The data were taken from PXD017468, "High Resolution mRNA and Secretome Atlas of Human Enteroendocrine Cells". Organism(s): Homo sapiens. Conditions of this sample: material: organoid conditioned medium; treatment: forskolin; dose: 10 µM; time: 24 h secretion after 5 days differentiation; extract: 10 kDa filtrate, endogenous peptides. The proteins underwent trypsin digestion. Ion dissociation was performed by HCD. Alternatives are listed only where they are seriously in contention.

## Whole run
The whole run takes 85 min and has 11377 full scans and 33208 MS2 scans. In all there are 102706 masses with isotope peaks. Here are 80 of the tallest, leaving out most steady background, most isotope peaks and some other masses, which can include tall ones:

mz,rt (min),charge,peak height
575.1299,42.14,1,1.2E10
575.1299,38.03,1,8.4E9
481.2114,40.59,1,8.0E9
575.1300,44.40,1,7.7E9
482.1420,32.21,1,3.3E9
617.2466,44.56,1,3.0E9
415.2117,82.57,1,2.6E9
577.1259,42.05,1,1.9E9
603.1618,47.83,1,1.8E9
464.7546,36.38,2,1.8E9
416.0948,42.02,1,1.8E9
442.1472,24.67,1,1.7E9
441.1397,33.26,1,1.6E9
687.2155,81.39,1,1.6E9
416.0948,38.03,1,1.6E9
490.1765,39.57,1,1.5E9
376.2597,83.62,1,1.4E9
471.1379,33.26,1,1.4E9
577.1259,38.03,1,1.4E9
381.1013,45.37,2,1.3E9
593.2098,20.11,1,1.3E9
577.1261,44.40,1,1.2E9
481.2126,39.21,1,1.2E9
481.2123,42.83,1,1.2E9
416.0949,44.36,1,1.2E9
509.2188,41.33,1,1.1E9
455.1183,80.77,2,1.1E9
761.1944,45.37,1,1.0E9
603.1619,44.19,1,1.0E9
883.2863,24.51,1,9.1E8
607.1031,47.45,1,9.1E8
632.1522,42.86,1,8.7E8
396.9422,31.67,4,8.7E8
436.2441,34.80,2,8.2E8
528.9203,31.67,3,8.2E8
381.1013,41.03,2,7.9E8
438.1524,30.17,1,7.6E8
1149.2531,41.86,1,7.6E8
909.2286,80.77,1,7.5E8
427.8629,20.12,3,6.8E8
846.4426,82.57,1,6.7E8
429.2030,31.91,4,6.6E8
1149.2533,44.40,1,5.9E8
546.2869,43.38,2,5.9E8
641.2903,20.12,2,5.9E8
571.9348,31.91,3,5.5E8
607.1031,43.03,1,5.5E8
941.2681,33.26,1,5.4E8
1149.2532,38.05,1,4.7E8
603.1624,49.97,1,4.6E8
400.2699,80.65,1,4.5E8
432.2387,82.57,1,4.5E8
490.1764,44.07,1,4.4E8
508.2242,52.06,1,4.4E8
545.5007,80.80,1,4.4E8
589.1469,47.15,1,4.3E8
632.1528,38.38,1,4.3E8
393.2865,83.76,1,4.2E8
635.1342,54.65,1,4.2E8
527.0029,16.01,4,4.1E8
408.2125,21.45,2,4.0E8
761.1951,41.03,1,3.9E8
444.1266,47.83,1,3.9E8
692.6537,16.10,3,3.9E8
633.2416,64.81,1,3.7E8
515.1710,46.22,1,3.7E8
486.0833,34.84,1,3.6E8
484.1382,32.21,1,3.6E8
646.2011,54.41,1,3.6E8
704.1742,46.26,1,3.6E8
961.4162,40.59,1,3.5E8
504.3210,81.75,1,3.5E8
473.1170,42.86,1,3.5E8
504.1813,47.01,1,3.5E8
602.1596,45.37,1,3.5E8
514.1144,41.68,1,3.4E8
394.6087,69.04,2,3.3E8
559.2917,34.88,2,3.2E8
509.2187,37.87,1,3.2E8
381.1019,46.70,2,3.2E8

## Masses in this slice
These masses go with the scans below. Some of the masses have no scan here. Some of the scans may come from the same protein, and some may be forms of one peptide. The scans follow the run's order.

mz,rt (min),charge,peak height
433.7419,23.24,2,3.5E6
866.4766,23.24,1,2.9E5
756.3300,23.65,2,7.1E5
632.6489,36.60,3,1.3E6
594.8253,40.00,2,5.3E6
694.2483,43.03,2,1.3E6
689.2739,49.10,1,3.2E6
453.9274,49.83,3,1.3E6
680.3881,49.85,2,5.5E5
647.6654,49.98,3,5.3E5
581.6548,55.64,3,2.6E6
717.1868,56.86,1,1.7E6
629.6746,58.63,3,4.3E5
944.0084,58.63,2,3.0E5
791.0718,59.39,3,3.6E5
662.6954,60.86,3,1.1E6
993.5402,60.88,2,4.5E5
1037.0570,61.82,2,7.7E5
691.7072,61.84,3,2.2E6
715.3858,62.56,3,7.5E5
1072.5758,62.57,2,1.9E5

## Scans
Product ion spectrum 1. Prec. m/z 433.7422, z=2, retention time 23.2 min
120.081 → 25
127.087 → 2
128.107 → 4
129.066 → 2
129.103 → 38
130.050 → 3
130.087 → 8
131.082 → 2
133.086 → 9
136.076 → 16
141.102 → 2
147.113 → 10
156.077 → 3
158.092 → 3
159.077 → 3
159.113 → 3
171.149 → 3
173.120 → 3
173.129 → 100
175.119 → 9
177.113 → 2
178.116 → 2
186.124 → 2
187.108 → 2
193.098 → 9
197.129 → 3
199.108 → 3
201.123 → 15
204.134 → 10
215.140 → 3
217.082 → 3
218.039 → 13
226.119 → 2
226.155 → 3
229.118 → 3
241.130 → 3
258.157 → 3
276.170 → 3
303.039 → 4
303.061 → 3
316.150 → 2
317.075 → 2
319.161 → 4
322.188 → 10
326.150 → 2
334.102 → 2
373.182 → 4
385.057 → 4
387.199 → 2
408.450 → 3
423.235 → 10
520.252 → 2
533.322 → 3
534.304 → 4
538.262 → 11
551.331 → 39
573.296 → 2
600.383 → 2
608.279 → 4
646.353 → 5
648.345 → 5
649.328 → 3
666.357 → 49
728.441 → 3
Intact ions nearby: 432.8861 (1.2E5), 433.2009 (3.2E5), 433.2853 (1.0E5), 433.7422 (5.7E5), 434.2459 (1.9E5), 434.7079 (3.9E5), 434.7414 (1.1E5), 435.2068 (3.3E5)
Interpreted peaks:
- 147.113: y1
- 551.331: y4
- 276.170: y4++
- 666.357: y5
- 201.123: b2
- 316.150: b3
- 573.296: b5
- 129.103: y1-H2O
- 130.087: y1-NH3
- 533.322: y4-H2O
- 534.304: y4-NH3
- 648.345: y5-H2O
- 649.328: y5-NH3
- 173.129: a2
- 217.082: int DT
- 229.118: int LD
- 258.157: int TR
- 373.182: int DTR
- 520.252: int DTRF
- 120.081: immonium F
Assignment: SLDTRFK
Reliability: highly likely, 85%
Source protein: Cadherin-1 (CDH1, P12830)

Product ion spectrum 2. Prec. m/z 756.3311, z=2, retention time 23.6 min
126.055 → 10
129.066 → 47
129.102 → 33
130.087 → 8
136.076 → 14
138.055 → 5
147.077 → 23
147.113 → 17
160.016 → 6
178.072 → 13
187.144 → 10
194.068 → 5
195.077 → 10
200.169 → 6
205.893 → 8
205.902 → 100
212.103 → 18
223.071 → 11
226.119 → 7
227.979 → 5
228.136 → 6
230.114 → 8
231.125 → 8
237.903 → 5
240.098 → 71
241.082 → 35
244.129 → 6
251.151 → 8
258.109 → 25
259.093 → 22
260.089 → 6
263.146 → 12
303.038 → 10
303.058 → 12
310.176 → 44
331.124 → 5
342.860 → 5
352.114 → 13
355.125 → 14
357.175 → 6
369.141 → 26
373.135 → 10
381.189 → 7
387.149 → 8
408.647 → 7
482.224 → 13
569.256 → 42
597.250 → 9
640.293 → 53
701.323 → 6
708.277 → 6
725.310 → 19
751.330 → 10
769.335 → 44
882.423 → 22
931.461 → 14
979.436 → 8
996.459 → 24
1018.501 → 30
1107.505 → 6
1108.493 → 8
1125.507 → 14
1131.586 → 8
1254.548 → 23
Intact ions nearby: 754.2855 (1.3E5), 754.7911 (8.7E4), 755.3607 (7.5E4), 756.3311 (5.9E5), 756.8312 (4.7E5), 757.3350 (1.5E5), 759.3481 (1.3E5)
Interpreted peaks:
- 147.113: y1
- 310.176: y2
- 482.224: y4
- 569.256: y5
- 640.293: y6
- 769.335: y7
- 882.423: y8
- 996.459: y9
- 1125.507: y10
- 1254.548: y11
- 258.109: b2
- 387.149: b3
- 129.102: y1-H2O
- 130.087: y1-NH3
- 751.330: y7-H2O
- 979.436: y9-NH3
- 240.098: b2-H2O
- 241.082: b2-NH3
- 369.141: b3-H2O
- 725.310: b6-H2O
- 230.114: a2
- 228.136: int NL
- 259.093: int EE
- 260.089: int SGD
- 331.124: int ASGD
- 355.125: int EEN-H2O
- 357.175: int ENL
- 373.135: int EEN
- 136.076: immonium Y
Assignment: EQEENLEASGDYK
Reliability: almost certain, 99%
Source protein: X-ray repair cross-complementing protein 6 (XRCC6, P12956)

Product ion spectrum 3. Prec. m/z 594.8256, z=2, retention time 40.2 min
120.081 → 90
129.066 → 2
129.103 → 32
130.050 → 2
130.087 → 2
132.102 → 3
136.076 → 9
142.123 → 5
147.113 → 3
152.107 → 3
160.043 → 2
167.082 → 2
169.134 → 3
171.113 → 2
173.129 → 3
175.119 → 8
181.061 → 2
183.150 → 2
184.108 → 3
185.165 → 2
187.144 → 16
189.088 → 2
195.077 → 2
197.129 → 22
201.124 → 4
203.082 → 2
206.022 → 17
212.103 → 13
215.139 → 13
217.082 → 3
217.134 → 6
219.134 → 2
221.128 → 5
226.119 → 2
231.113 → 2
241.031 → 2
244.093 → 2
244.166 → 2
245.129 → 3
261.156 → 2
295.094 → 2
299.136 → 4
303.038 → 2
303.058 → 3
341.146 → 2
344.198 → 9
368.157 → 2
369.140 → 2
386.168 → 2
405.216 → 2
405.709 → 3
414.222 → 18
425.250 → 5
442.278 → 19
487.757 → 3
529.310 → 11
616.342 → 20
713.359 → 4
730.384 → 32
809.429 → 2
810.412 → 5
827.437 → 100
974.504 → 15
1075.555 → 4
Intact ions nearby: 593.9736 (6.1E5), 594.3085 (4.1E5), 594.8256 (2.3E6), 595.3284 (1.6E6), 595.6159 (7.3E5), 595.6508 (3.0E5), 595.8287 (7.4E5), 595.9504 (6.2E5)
Interpreted peaks:
- 175.119: y1
- 442.278: y4
- 529.310: y5
- 616.342: y6
- 730.384: y7
- 827.437: y8
- 414.222: y8++
- 974.504: y9
- 487.757: y9++
- 1075.555: y10
- 215.139: b2
- 425.250: y4-NH3
- 713.359: y7-NH3
- 809.429: y8-H2O
- 810.412: y8-NH3
- 405.216: y8-H2O++
- 405.709: y8-NH3++
- 197.129: b2-H2O
- 344.198: b3-H2O
- 187.144: a2
- 171.113: int GL
- 184.108: int PN-CO
- 212.103: int PN
- 217.134: int FP-CO
- 245.129: int FP
- 299.136: int PNS
- 386.168: int PNSS
- 120.081: immonium F
Assignment: LTFPNSSPGLR
Reliability: almost certain, 99%
Source protein: Cadherin-1 (CDH1, P12830)

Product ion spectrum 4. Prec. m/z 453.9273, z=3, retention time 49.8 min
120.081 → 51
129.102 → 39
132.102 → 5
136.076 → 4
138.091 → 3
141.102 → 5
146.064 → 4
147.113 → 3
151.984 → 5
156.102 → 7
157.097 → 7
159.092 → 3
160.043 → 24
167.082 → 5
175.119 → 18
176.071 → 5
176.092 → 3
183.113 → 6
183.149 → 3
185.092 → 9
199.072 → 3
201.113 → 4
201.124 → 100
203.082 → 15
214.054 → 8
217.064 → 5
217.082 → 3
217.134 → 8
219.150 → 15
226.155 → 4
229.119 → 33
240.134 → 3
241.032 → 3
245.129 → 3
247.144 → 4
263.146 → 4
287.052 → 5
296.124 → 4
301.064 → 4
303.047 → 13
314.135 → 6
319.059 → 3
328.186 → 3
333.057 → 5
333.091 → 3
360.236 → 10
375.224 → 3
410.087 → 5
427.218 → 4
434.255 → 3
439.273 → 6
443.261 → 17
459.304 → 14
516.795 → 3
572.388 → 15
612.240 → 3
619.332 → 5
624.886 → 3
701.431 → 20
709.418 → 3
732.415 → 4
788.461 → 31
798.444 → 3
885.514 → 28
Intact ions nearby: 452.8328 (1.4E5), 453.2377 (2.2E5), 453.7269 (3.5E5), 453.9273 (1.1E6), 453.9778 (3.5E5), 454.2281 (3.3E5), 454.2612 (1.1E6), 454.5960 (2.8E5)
Interpreted peaks:
- 175.119: y1
- 360.236: y3
- 459.304: y4
- 572.388: y5
- 701.431: y6
- 788.461: y7
- 885.514: y8
- 443.261: y8++
- 516.795: y9++
- 229.119: b2
- 328.186: b3
- 434.255: y8-H2O++
- 201.124: a2
- 129.102: int VG-CO
- 157.097: int VG
- 167.082: int PS-H2O
- 185.092: int PS
- 199.072: int SE-H2O
- 217.082: int SE
- 217.134: int FP-CO
- 219.150: int VF-CO
- 245.129: int FP
- 247.144: int VF
- 296.124: int PSE-H2O
- 314.135: int PSE
- 427.218: int PSEI
- 120.081: immonium F
Assignment: DLVFPSEIVGKR
Reliability: almost certain, 99%
Source protein: Small ribosomal subunit protein eS7 (RPS7, P62081)

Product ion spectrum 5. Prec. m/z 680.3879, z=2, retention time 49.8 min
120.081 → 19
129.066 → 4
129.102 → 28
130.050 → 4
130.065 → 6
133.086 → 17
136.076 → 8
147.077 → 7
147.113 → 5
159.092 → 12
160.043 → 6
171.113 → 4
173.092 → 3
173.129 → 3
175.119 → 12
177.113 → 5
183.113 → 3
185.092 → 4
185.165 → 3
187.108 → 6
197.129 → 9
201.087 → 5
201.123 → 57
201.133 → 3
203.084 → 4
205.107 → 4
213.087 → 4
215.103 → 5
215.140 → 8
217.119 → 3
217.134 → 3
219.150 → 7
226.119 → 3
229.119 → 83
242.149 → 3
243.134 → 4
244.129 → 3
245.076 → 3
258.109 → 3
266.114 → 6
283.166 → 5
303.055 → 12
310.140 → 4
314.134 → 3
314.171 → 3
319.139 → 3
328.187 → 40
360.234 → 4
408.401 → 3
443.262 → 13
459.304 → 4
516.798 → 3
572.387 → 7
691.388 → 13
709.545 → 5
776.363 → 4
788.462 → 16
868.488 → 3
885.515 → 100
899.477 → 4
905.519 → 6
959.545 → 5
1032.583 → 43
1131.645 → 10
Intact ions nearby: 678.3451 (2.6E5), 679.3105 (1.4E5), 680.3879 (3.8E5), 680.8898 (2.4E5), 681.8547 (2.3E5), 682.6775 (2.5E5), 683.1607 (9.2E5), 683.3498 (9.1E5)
Same neutral mass as scan 4, at another charge and at about the same time. The peaks in common include scan 4's y1, y3, y4, y5, y7, y8, y8++ and y9++.
Interpreted peaks:
- 175.119: y1
- 360.234: y3
- 459.304: y4
- 572.387: y5
- 788.462: y7
- 885.515: y8
- 443.262: y8++
- 1032.583: y9
- 516.798: y9++
- 1131.645: y10
- 229.119: b2
- 328.187: b3
- 868.488: y8-NH3
- 201.123: a2
- 185.092: int PS
- 215.140: int EI-CO
- 243.134: int EI
- 314.134: int PSE
- 120.081: immonium F
Assignment: DLVFPSEIVGKR
Reliability: almost certain, 99%
Source protein: Small ribosomal subunit protein eS7 (RPS7, P62081)

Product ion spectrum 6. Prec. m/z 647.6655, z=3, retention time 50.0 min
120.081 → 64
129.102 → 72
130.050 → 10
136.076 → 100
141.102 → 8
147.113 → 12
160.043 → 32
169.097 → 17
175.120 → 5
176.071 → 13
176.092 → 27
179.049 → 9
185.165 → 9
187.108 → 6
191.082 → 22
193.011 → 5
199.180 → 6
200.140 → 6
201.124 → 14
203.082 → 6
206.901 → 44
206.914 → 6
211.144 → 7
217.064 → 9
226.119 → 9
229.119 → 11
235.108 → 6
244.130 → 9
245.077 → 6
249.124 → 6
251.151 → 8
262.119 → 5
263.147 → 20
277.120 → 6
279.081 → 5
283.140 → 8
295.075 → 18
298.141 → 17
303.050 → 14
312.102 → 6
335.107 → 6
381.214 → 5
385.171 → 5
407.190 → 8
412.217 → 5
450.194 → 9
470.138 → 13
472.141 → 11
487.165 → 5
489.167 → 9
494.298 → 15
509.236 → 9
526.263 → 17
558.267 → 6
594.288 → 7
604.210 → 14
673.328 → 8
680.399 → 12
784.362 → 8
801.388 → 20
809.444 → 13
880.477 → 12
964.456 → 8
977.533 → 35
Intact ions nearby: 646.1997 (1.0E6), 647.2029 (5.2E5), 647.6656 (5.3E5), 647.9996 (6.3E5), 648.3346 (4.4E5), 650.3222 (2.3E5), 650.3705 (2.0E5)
Interpreted peaks:
- 147.113: y1
- 381.214: y3
- 494.298: y4
- 680.399: y6
- 809.444: y7
- 880.477: y8
- 977.533: y9
- 244.130: b2
- 412.217: b4
- 526.263: b5
- 673.328: b6
- 801.388: b7
- 964.456: b8
- 129.102: y1-H2O
- 226.119: b2-H2O
- 509.236: b5-NH3
- 784.362: b7-NH3
- 558.267: b10-NH3++
- 283.140: int PAN
- 298.141: int PAE
- 385.171: int PAES
- 120.081: immonium F
- 136.076: immonium Y
Assignment: KDPANFQYPAESVLAYK
Reliability: almost certain, 99%
Source protein: NAD(P)H dehydrogenase [quinone] 1 (NQO1, P15559)

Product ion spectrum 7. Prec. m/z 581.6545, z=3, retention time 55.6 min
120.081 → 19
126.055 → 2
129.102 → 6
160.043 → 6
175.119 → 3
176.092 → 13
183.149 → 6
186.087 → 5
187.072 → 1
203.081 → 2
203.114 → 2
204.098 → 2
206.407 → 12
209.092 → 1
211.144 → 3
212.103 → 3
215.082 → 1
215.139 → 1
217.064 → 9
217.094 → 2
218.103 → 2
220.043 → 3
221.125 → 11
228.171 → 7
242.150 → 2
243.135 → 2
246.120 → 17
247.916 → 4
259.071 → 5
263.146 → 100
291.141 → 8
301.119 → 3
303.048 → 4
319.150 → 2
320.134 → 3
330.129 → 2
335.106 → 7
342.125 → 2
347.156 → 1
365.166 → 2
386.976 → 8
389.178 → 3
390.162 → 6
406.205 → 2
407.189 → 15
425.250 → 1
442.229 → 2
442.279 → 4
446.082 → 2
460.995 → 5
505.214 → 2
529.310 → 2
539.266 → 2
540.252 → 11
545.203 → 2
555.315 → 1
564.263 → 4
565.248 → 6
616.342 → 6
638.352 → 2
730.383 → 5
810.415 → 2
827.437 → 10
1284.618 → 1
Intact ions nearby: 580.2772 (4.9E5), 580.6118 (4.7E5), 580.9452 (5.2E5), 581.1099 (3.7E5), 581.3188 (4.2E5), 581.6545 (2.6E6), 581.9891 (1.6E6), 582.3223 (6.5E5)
Relative to scan 3, the neutral mass is about 554.31 Da heavier. The peaks in common include that scan's y1, y4, y5, y6, y7 and y8.
Interpreted peaks:
- 175.119: y1
- 442.279: y4
- 529.310: y5
- 616.342: y6
- 730.383: y7
- 827.437: y8
- 242.150: b2
- 442.229: b4
- 555.315: b5
- 425.250: y4-NH3
- 810.415: y8-NH3
- 120.081: immonium F
Assignment: IQAELLTFPNSSPGLR
Reliability: highly likely, 90%
Source protein: Cadherin-1 (CDH1, P12830)

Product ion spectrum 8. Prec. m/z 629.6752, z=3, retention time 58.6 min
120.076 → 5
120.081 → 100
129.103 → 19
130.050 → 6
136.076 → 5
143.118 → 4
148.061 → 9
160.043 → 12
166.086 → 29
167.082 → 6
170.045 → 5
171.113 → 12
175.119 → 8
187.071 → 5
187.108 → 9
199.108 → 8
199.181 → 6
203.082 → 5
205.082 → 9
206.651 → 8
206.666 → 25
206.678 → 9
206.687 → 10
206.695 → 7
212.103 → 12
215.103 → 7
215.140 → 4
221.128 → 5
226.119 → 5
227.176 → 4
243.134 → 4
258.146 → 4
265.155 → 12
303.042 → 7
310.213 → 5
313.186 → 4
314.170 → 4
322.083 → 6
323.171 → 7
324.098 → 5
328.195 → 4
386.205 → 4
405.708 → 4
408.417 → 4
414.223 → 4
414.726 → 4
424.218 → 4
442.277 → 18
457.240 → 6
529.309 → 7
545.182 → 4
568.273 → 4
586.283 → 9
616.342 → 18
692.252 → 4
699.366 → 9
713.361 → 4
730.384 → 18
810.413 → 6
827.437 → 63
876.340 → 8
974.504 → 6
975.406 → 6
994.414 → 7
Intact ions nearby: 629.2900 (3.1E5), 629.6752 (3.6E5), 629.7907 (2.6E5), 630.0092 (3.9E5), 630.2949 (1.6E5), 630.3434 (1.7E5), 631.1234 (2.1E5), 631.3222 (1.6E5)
Against scan 7, this peptide measures about 144.06 Da heavier. The peaks in common include that scan's y1, y4, y5, y6, y7 and y8. Moved by the same mass: scan 7's b2 to 386.205 (b4 here), b4 to 586.283 (b6 here), b5 to 699.366 (b7 here).
Interpreted peaks:
- 175.119: y1
- 442.277: y4
- 529.309: y5
- 265.155: y5++
- 616.342: y6
- 730.384: y7
- 827.437: y8
- 414.223: y8++
- 974.504: y9
- 258.146: b3
- 386.205: b4
- 457.240: b5
- 586.283: b6
- 699.366: b7
- 328.195: y3-NH3
- 713.361: y7-NH3
- 810.413: y8-NH3
- 405.708: y8-NH3++
- 568.273: b6-H2O
- 143.118: int GI-CO
- 171.113: int GI
- 199.181: int LL-CO
- 212.103: int PN
- 215.140: int LT
- 227.176: int LL
- 243.134: int EL
- 313.186: int IQA
- 314.170: int AEL
- 120.081: immonium F
- 414.726: y8++ isotope
Assignment: SGIQAELLTFPNSSPGLR
Reliability: almost certain, 99%
Source protein: Cadherin-1 (CDH1, P12830)

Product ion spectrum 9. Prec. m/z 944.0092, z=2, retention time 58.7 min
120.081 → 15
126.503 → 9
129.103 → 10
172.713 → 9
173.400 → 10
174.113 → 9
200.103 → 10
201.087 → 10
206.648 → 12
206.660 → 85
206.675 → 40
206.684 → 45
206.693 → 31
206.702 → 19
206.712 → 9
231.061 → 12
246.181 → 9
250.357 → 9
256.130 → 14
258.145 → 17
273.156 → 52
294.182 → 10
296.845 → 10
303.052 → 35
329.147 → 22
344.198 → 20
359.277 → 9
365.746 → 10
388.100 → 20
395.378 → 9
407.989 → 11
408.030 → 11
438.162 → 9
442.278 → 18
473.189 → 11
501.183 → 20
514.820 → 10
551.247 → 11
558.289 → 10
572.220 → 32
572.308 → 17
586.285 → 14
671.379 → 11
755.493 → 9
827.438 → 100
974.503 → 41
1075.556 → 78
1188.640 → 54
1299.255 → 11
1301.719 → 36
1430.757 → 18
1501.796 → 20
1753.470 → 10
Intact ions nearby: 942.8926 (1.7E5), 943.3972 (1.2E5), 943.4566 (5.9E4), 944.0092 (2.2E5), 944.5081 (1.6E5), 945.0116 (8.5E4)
Same neutral mass as scan 8, at another charge and at about the same time. The peaks in common include that scan's b3, b6, y4, y8 and y9.
Interpreted peaks:
- 442.278: y4
- 827.438: y8
- 974.503: y9
- 1075.556: y10
- 1188.640: y11
- 1301.719: y12
- 1430.757: y13
- 1501.796: y14
- 258.145: b3
- 586.285: b6
- 558.289: a6
- 329.147: int QAE
- 120.081: immonium F
Assignment: SGIQAELLTFPNSSPGLR
Reliability: almost certain, 99%
Source protein: Cadherin-1 (CDH1, P12830)

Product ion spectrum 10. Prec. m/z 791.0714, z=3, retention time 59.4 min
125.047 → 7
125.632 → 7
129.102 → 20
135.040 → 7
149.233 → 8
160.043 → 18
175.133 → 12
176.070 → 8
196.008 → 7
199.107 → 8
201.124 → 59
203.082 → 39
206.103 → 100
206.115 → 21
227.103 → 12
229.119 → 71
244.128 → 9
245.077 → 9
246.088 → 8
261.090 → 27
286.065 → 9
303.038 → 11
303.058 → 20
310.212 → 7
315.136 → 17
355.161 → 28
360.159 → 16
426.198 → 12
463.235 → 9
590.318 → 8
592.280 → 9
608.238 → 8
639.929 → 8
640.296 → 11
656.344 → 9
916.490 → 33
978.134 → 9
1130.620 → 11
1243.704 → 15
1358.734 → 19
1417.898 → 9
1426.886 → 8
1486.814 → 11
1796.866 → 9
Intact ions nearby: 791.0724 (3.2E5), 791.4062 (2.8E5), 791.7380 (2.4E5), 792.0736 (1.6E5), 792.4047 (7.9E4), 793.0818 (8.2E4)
Interpreted peaks:
- 463.235: y4
- 592.280: y5
- 916.490: y8
- 1130.620: y10
- 1243.704: y11
- 1358.734: y12
- 229.119: b2
- 360.159: b3
- 129.102: y1-H2O
- 244.128: y2-NH3
- 201.124: a2
- 355.161: int PEQ
- 426.198: int PEQA
- 640.296: int PEQAVD
- 656.344: int PKVEAM
Assignment: DLMEPEQAVDLTLPKVEAMNK
Reliability: highly likely, 90%
Source protein: X-ray repair cross-complementing protein 6 (XRCC6, P12956)

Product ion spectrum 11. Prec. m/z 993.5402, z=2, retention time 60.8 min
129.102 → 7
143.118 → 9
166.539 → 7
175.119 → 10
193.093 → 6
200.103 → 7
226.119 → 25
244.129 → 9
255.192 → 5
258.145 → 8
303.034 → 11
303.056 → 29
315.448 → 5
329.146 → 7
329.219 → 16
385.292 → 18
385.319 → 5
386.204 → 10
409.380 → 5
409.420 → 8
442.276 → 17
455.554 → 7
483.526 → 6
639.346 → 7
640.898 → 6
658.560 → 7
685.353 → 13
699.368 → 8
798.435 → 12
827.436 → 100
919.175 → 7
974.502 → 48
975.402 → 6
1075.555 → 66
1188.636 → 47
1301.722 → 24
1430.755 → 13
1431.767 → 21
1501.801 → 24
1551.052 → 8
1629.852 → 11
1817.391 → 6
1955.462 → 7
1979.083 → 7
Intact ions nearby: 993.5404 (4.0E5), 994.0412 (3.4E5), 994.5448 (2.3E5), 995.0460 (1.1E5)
Compared with scan 9, the neutral mass is about 99.06 Da heavier. Shared peaks include scan 9's y4, y8, y9, y10, y11, y12, y13 and y14. Shifted by that mass: that scan's b6 to 685.353 (b7 here).
Interpreted peaks:
- 175.119: y1
- 442.276: y4
- 827.436: y8
- 974.502: y9
- 1075.555: y10
- 1188.636: y11
- 1301.722: y12
- 1430.755: y13
- 1501.801: y14
- 1629.852: y15
- 244.129: b3
- 685.353: b7
- 798.435: b8
- 226.119: b3-H2O
- 200.103: int QA
- 258.145: int SGI
- 329.146: int QAE
- 386.204: int SGIQ
- 1431.767: y13 isotope
Assignment: VSGIQAELLTFPNSSPGLR
Reliability: almost certain, 99%
Source protein: Cadherin-1 (CDH1, P12830)

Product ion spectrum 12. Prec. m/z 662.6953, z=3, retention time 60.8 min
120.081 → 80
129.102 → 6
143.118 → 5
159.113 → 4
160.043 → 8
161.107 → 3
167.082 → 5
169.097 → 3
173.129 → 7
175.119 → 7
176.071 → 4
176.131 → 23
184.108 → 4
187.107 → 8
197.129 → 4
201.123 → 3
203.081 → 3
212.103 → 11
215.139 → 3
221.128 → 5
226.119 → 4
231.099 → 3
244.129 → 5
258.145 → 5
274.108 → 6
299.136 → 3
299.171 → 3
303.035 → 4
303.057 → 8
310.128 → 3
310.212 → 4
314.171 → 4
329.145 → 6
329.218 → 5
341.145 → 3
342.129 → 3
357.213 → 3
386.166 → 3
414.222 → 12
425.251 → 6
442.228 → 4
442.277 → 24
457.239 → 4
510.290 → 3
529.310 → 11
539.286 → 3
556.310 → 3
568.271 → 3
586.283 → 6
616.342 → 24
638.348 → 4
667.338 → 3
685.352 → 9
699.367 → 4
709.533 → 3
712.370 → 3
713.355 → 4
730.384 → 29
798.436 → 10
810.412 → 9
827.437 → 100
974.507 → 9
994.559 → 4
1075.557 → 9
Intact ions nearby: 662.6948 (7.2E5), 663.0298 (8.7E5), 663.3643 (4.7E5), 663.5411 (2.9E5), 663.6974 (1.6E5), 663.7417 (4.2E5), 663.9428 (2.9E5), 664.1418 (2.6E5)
Same neutral mass as scan 11, at another charge and at about the same time. Shared peaks include that scan's b3, b7, b8, y1, y4, y8, y9 and y10.
Interpreted peaks:
- 175.119: y1
- 442.277: y4
- 529.310: y5
- 616.342: y6
- 730.384: y7
- 827.437: y8
- 414.222: y8++
- 974.507: y9
- 1075.557: y10
- 187.107: b2
- 244.129: b3
- 357.213: b4
- 556.310: b6
- 685.352: b7
- 798.436: b8
- 425.251: y4-NH3
- 712.370: y7-H2O
- 713.355: y7-NH3
- 810.412: y8-NH3
- 169.097: b2-H2O
- 226.119: b3-H2O
- 539.286: b6-NH3
- 667.338: b7-H2O
- 994.559: b10-H2O
- 159.113: a2
- 329.218: a4
- 184.108: int PN-CO
- 197.129: int LT-H2O
- 212.103: int PN
- 215.139: int LT
- 258.145: int SGI
- 299.136: int PNS
- 299.171: int GIQ
- 314.171: int AEL
- 329.145: int QAE
- 386.166: int PNSS
- 442.228: int IQAE
- 120.081: immonium F
Assignment: VSGIQAELLTFPNSSPGLR
Reliability: almost certain, 99%
Source protein: Cadherin-1 (CDH1, P12830)

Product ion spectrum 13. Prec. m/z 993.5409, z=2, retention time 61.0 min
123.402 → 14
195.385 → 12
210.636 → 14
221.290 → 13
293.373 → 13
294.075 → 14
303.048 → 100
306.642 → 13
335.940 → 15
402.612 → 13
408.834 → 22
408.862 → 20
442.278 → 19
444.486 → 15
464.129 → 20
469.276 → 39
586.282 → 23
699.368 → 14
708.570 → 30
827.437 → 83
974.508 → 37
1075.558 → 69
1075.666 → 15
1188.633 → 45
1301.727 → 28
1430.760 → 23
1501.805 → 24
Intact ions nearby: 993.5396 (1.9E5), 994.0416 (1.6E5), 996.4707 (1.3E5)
The same precursor as scan 11 and at about the same time. The peaks in common include that scan's y4, y8, y9, y10, y11, y12, y13 and y14.
Interpreted peaks:
- 442.278: y4
- 827.437: y8
- 974.508: y9
- 1075.558: y10
- 1188.633: y11
- 1301.727: y12
- 1430.760: y13
- 1501.805: y14
Assignment: VSGIQAELLTFPNSSPGLR
Reliability: highly likely, 90%
Source protein: Cadherin-1 (CDH1, P12830)

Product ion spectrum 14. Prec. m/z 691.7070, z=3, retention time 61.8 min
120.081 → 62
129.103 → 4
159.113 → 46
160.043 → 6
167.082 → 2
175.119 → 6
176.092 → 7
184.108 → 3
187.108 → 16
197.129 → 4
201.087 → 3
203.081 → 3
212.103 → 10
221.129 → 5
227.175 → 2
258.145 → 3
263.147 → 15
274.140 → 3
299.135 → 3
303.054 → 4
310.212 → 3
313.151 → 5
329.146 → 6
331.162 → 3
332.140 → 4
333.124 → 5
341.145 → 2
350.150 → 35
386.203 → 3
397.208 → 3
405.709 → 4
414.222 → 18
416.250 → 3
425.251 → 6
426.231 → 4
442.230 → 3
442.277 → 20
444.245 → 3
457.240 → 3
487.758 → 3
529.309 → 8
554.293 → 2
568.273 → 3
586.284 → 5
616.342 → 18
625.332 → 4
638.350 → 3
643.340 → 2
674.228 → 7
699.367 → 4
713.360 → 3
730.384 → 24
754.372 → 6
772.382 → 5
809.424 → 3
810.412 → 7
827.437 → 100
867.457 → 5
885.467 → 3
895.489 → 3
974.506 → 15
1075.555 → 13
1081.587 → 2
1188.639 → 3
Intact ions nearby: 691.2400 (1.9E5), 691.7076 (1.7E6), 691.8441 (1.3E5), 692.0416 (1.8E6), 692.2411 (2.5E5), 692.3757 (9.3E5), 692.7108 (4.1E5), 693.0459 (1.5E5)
Relative to scan 13, the neutral mass is about 87.03 Da heavier. Shared peaks include that scan's y4, y8, y9, y10 and y11.
Interpreted peaks:
- 175.119: y1
- 442.277: y4
- 529.309: y5
- 616.342: y6
- 730.384: y7
- 827.437: y8
- 414.222: y8++
- 974.506: y9
- 487.758: y9++
- 1075.555: y10
- 1188.639: y11
- 187.108: b2
- 274.140: b3
- 331.162: b4
- 444.245: b5
- 643.340: b7
- 772.382: b8
- 885.467: b9
- 425.251: y4-NH3
- 713.360: y7-NH3
- 809.424: y8-H2O
- 810.412: y8-NH3
- 405.709: y8-NH3++
- 313.151: b4-H2O
- 426.231: b5-H2O
- 554.293: b6-H2O
- 625.332: b7-H2O
- 754.372: b8-H2O
- 867.457: b9-H2O
- 1081.587: b11-H2O
- 159.113: a2
- 416.250: a5
- 184.108: int PN-CO
- 201.087: int AE
- 212.103: int PN
- 227.175: int LL
- 258.145: int SGI
- 299.135: int PNS
- 329.146: int QAE
- 386.203: int SGIQ
- 442.230: int IQAE
- 120.081: immonium F
Assignment: SVSGIQAELLTFPNSSPGLR
Reliability: almost certain, 99%
Source protein: Cadherin-1 (CDH1, P12830)

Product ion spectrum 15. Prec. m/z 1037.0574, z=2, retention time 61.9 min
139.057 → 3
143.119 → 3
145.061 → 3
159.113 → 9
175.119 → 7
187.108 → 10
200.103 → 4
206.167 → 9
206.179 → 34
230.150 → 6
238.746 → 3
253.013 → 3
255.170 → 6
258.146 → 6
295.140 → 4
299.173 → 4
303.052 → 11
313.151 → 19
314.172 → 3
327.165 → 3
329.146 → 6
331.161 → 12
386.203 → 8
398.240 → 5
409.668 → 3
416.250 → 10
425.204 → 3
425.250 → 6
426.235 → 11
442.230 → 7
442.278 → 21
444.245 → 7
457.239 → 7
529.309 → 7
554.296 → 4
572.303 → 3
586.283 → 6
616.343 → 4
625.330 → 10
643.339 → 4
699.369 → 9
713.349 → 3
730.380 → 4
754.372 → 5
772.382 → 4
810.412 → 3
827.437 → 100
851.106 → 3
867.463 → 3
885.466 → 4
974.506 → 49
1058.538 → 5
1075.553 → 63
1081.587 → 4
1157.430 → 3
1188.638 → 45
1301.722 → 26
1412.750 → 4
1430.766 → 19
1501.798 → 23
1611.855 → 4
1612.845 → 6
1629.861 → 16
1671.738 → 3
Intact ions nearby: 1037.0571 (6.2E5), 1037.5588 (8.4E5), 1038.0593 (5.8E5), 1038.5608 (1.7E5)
The same neutral mass as scan 14, at another charge and at about the same time. Recurring here: that scan's y4, y5, y6, y7, y8, y9, y10 and y11.
Interpreted peaks:
- 175.119: y1
- 442.278: y4
- 529.309: y5
- 616.343: y6
- 730.380: y7
- 827.437: y8
- 974.506: y9
- 1075.553: y10
- 1188.638: y11
- 1301.722: y12
- 1430.766: y13
- 1501.798: y14
- 1629.861: y15
- 187.108: b2
- 331.161: b4
- 444.245: b5
- 572.303: b6
- 643.339: b7
- 772.382: b8
- 885.466: b9
- 425.250: y4-NH3
- 810.412: y8-NH3
- 1412.750: y13-H2O
- 1611.855: y15-H2O
- 1612.845: y15-NH3
- 313.151: b4-H2O
- 426.235: b5-H2O
- 554.296: b6-H2O
- 625.330: b7-H2O
- 754.372: b8-H2O
- 867.463: b9-H2O
- 1081.587: b11-H2O
- 159.113: a2
- 416.250: a5
- 145.061: int SG
- 200.103: int QA
- 258.146: int SGI
- 299.173: int GIQ
- 314.172: int AEL
- 329.146: int QAE
- 386.203: int SGIQ
- 442.230: int IQAE
Assignment: SVSGIQAELLTFPNSSPGLR
Reliability: almost certain, 99%
Source protein: Cadherin-1 (CDH1, P12830)

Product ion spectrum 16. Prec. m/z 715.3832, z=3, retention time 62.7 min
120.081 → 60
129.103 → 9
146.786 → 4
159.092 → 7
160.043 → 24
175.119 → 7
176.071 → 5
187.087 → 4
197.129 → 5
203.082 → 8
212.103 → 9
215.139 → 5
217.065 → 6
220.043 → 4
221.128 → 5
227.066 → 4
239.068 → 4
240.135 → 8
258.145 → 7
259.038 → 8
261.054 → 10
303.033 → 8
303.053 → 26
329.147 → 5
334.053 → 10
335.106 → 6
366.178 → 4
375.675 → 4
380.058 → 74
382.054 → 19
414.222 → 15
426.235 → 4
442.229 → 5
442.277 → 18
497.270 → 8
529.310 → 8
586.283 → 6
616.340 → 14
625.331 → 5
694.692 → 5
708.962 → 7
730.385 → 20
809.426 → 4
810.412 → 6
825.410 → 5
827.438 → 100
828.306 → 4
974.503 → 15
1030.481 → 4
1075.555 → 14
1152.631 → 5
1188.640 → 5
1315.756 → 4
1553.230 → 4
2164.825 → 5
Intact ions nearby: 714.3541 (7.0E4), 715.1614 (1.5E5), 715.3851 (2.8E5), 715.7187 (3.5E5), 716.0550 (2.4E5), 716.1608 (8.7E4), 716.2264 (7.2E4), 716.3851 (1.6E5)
Compared with scan 15, the neutral mass is about 71.03 Da heavier. Recurring here: scan 15's y4, y5, y6, y7, y8, y9, y10 and y11.
Interpreted peaks:
- 175.119: y1
- 442.277: y4
- 529.310: y5
- 616.340: y6
- 730.385: y7
- 827.438: y8
- 414.222: y8++
- 974.503: y9
- 1075.555: y10
- 1188.640: y11
- 258.145: b3
- 809.426: y8-H2O
- 810.412: y8-NH3
- 240.135: b3-H2O
- 497.270: b6-H2O
- 625.331: b7-H2O
- 825.410: b9-H2O
- 1152.631: b12-H2O
- 197.129: int LT-H2O
- 212.103: int PN
- 215.139: int LT
- 329.147: int QAE
- 442.229: int IQAE
- 120.081: immonium F
Assignment: ASVSGIQAELLTFPNSSPGLR
Reliability: almost certain, 99%
Source protein: Cadherin-1 (CDH1, P12830)

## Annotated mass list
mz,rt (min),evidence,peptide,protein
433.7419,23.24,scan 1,SLDTRFK,CDH1
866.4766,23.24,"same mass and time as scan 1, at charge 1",SLDTRFK,CDH1
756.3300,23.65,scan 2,EQEENLEASGDYK,XRCC6
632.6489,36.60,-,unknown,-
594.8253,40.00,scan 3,LTFPNSSPGLR,CDH1
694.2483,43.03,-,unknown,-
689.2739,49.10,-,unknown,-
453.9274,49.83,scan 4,DLVFPSEIVGKR,RPS7
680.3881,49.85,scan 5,DLVFPSEIVGKR,RPS7
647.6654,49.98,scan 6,KDPANFQYPAESVLAYK,NQO1
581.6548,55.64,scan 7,IQAELLTFPNSSPGLR,CDH1
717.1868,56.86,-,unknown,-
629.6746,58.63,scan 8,SGIQAELLTFPNSSPGLR,CDH1
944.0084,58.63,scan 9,SGIQAELLTFPNSSPGLR,CDH1
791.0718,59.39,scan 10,DLMEPEQAVDLTLPKVEAMNK,XRCC6
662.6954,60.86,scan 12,VSGIQAELLTFPNSSPGLR,CDH1
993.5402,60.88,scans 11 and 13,VSGIQAELLTFPNSSPGLR,CDH1
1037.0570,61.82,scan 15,SVSGIQAELLTFPNSSPGLR,CDH1
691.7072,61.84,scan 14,SVSGIQAELLTFPNSSPGLR,CDH1
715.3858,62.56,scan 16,ASVSGIQAELLTFPNSSPGLR,CDH1
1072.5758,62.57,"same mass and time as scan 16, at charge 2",ASVSGIQAELLTFPNSSPGLR,CDH1

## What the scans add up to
- Scans 1, 3, 7, 8, 9, 11, 12, 13, 14, 15 and 16: 7 peptides of Cadherin-1 (CDH1, P12830). These scans cover residues 70-76 and 130-150 of its 882 residues.
- Scans 2 and 10: 2 peptides of X-ray repair cross-complementing protein 6 (XRCC6, P12956). These scans cover residues 19-31 and 496-516 of its 609 residues.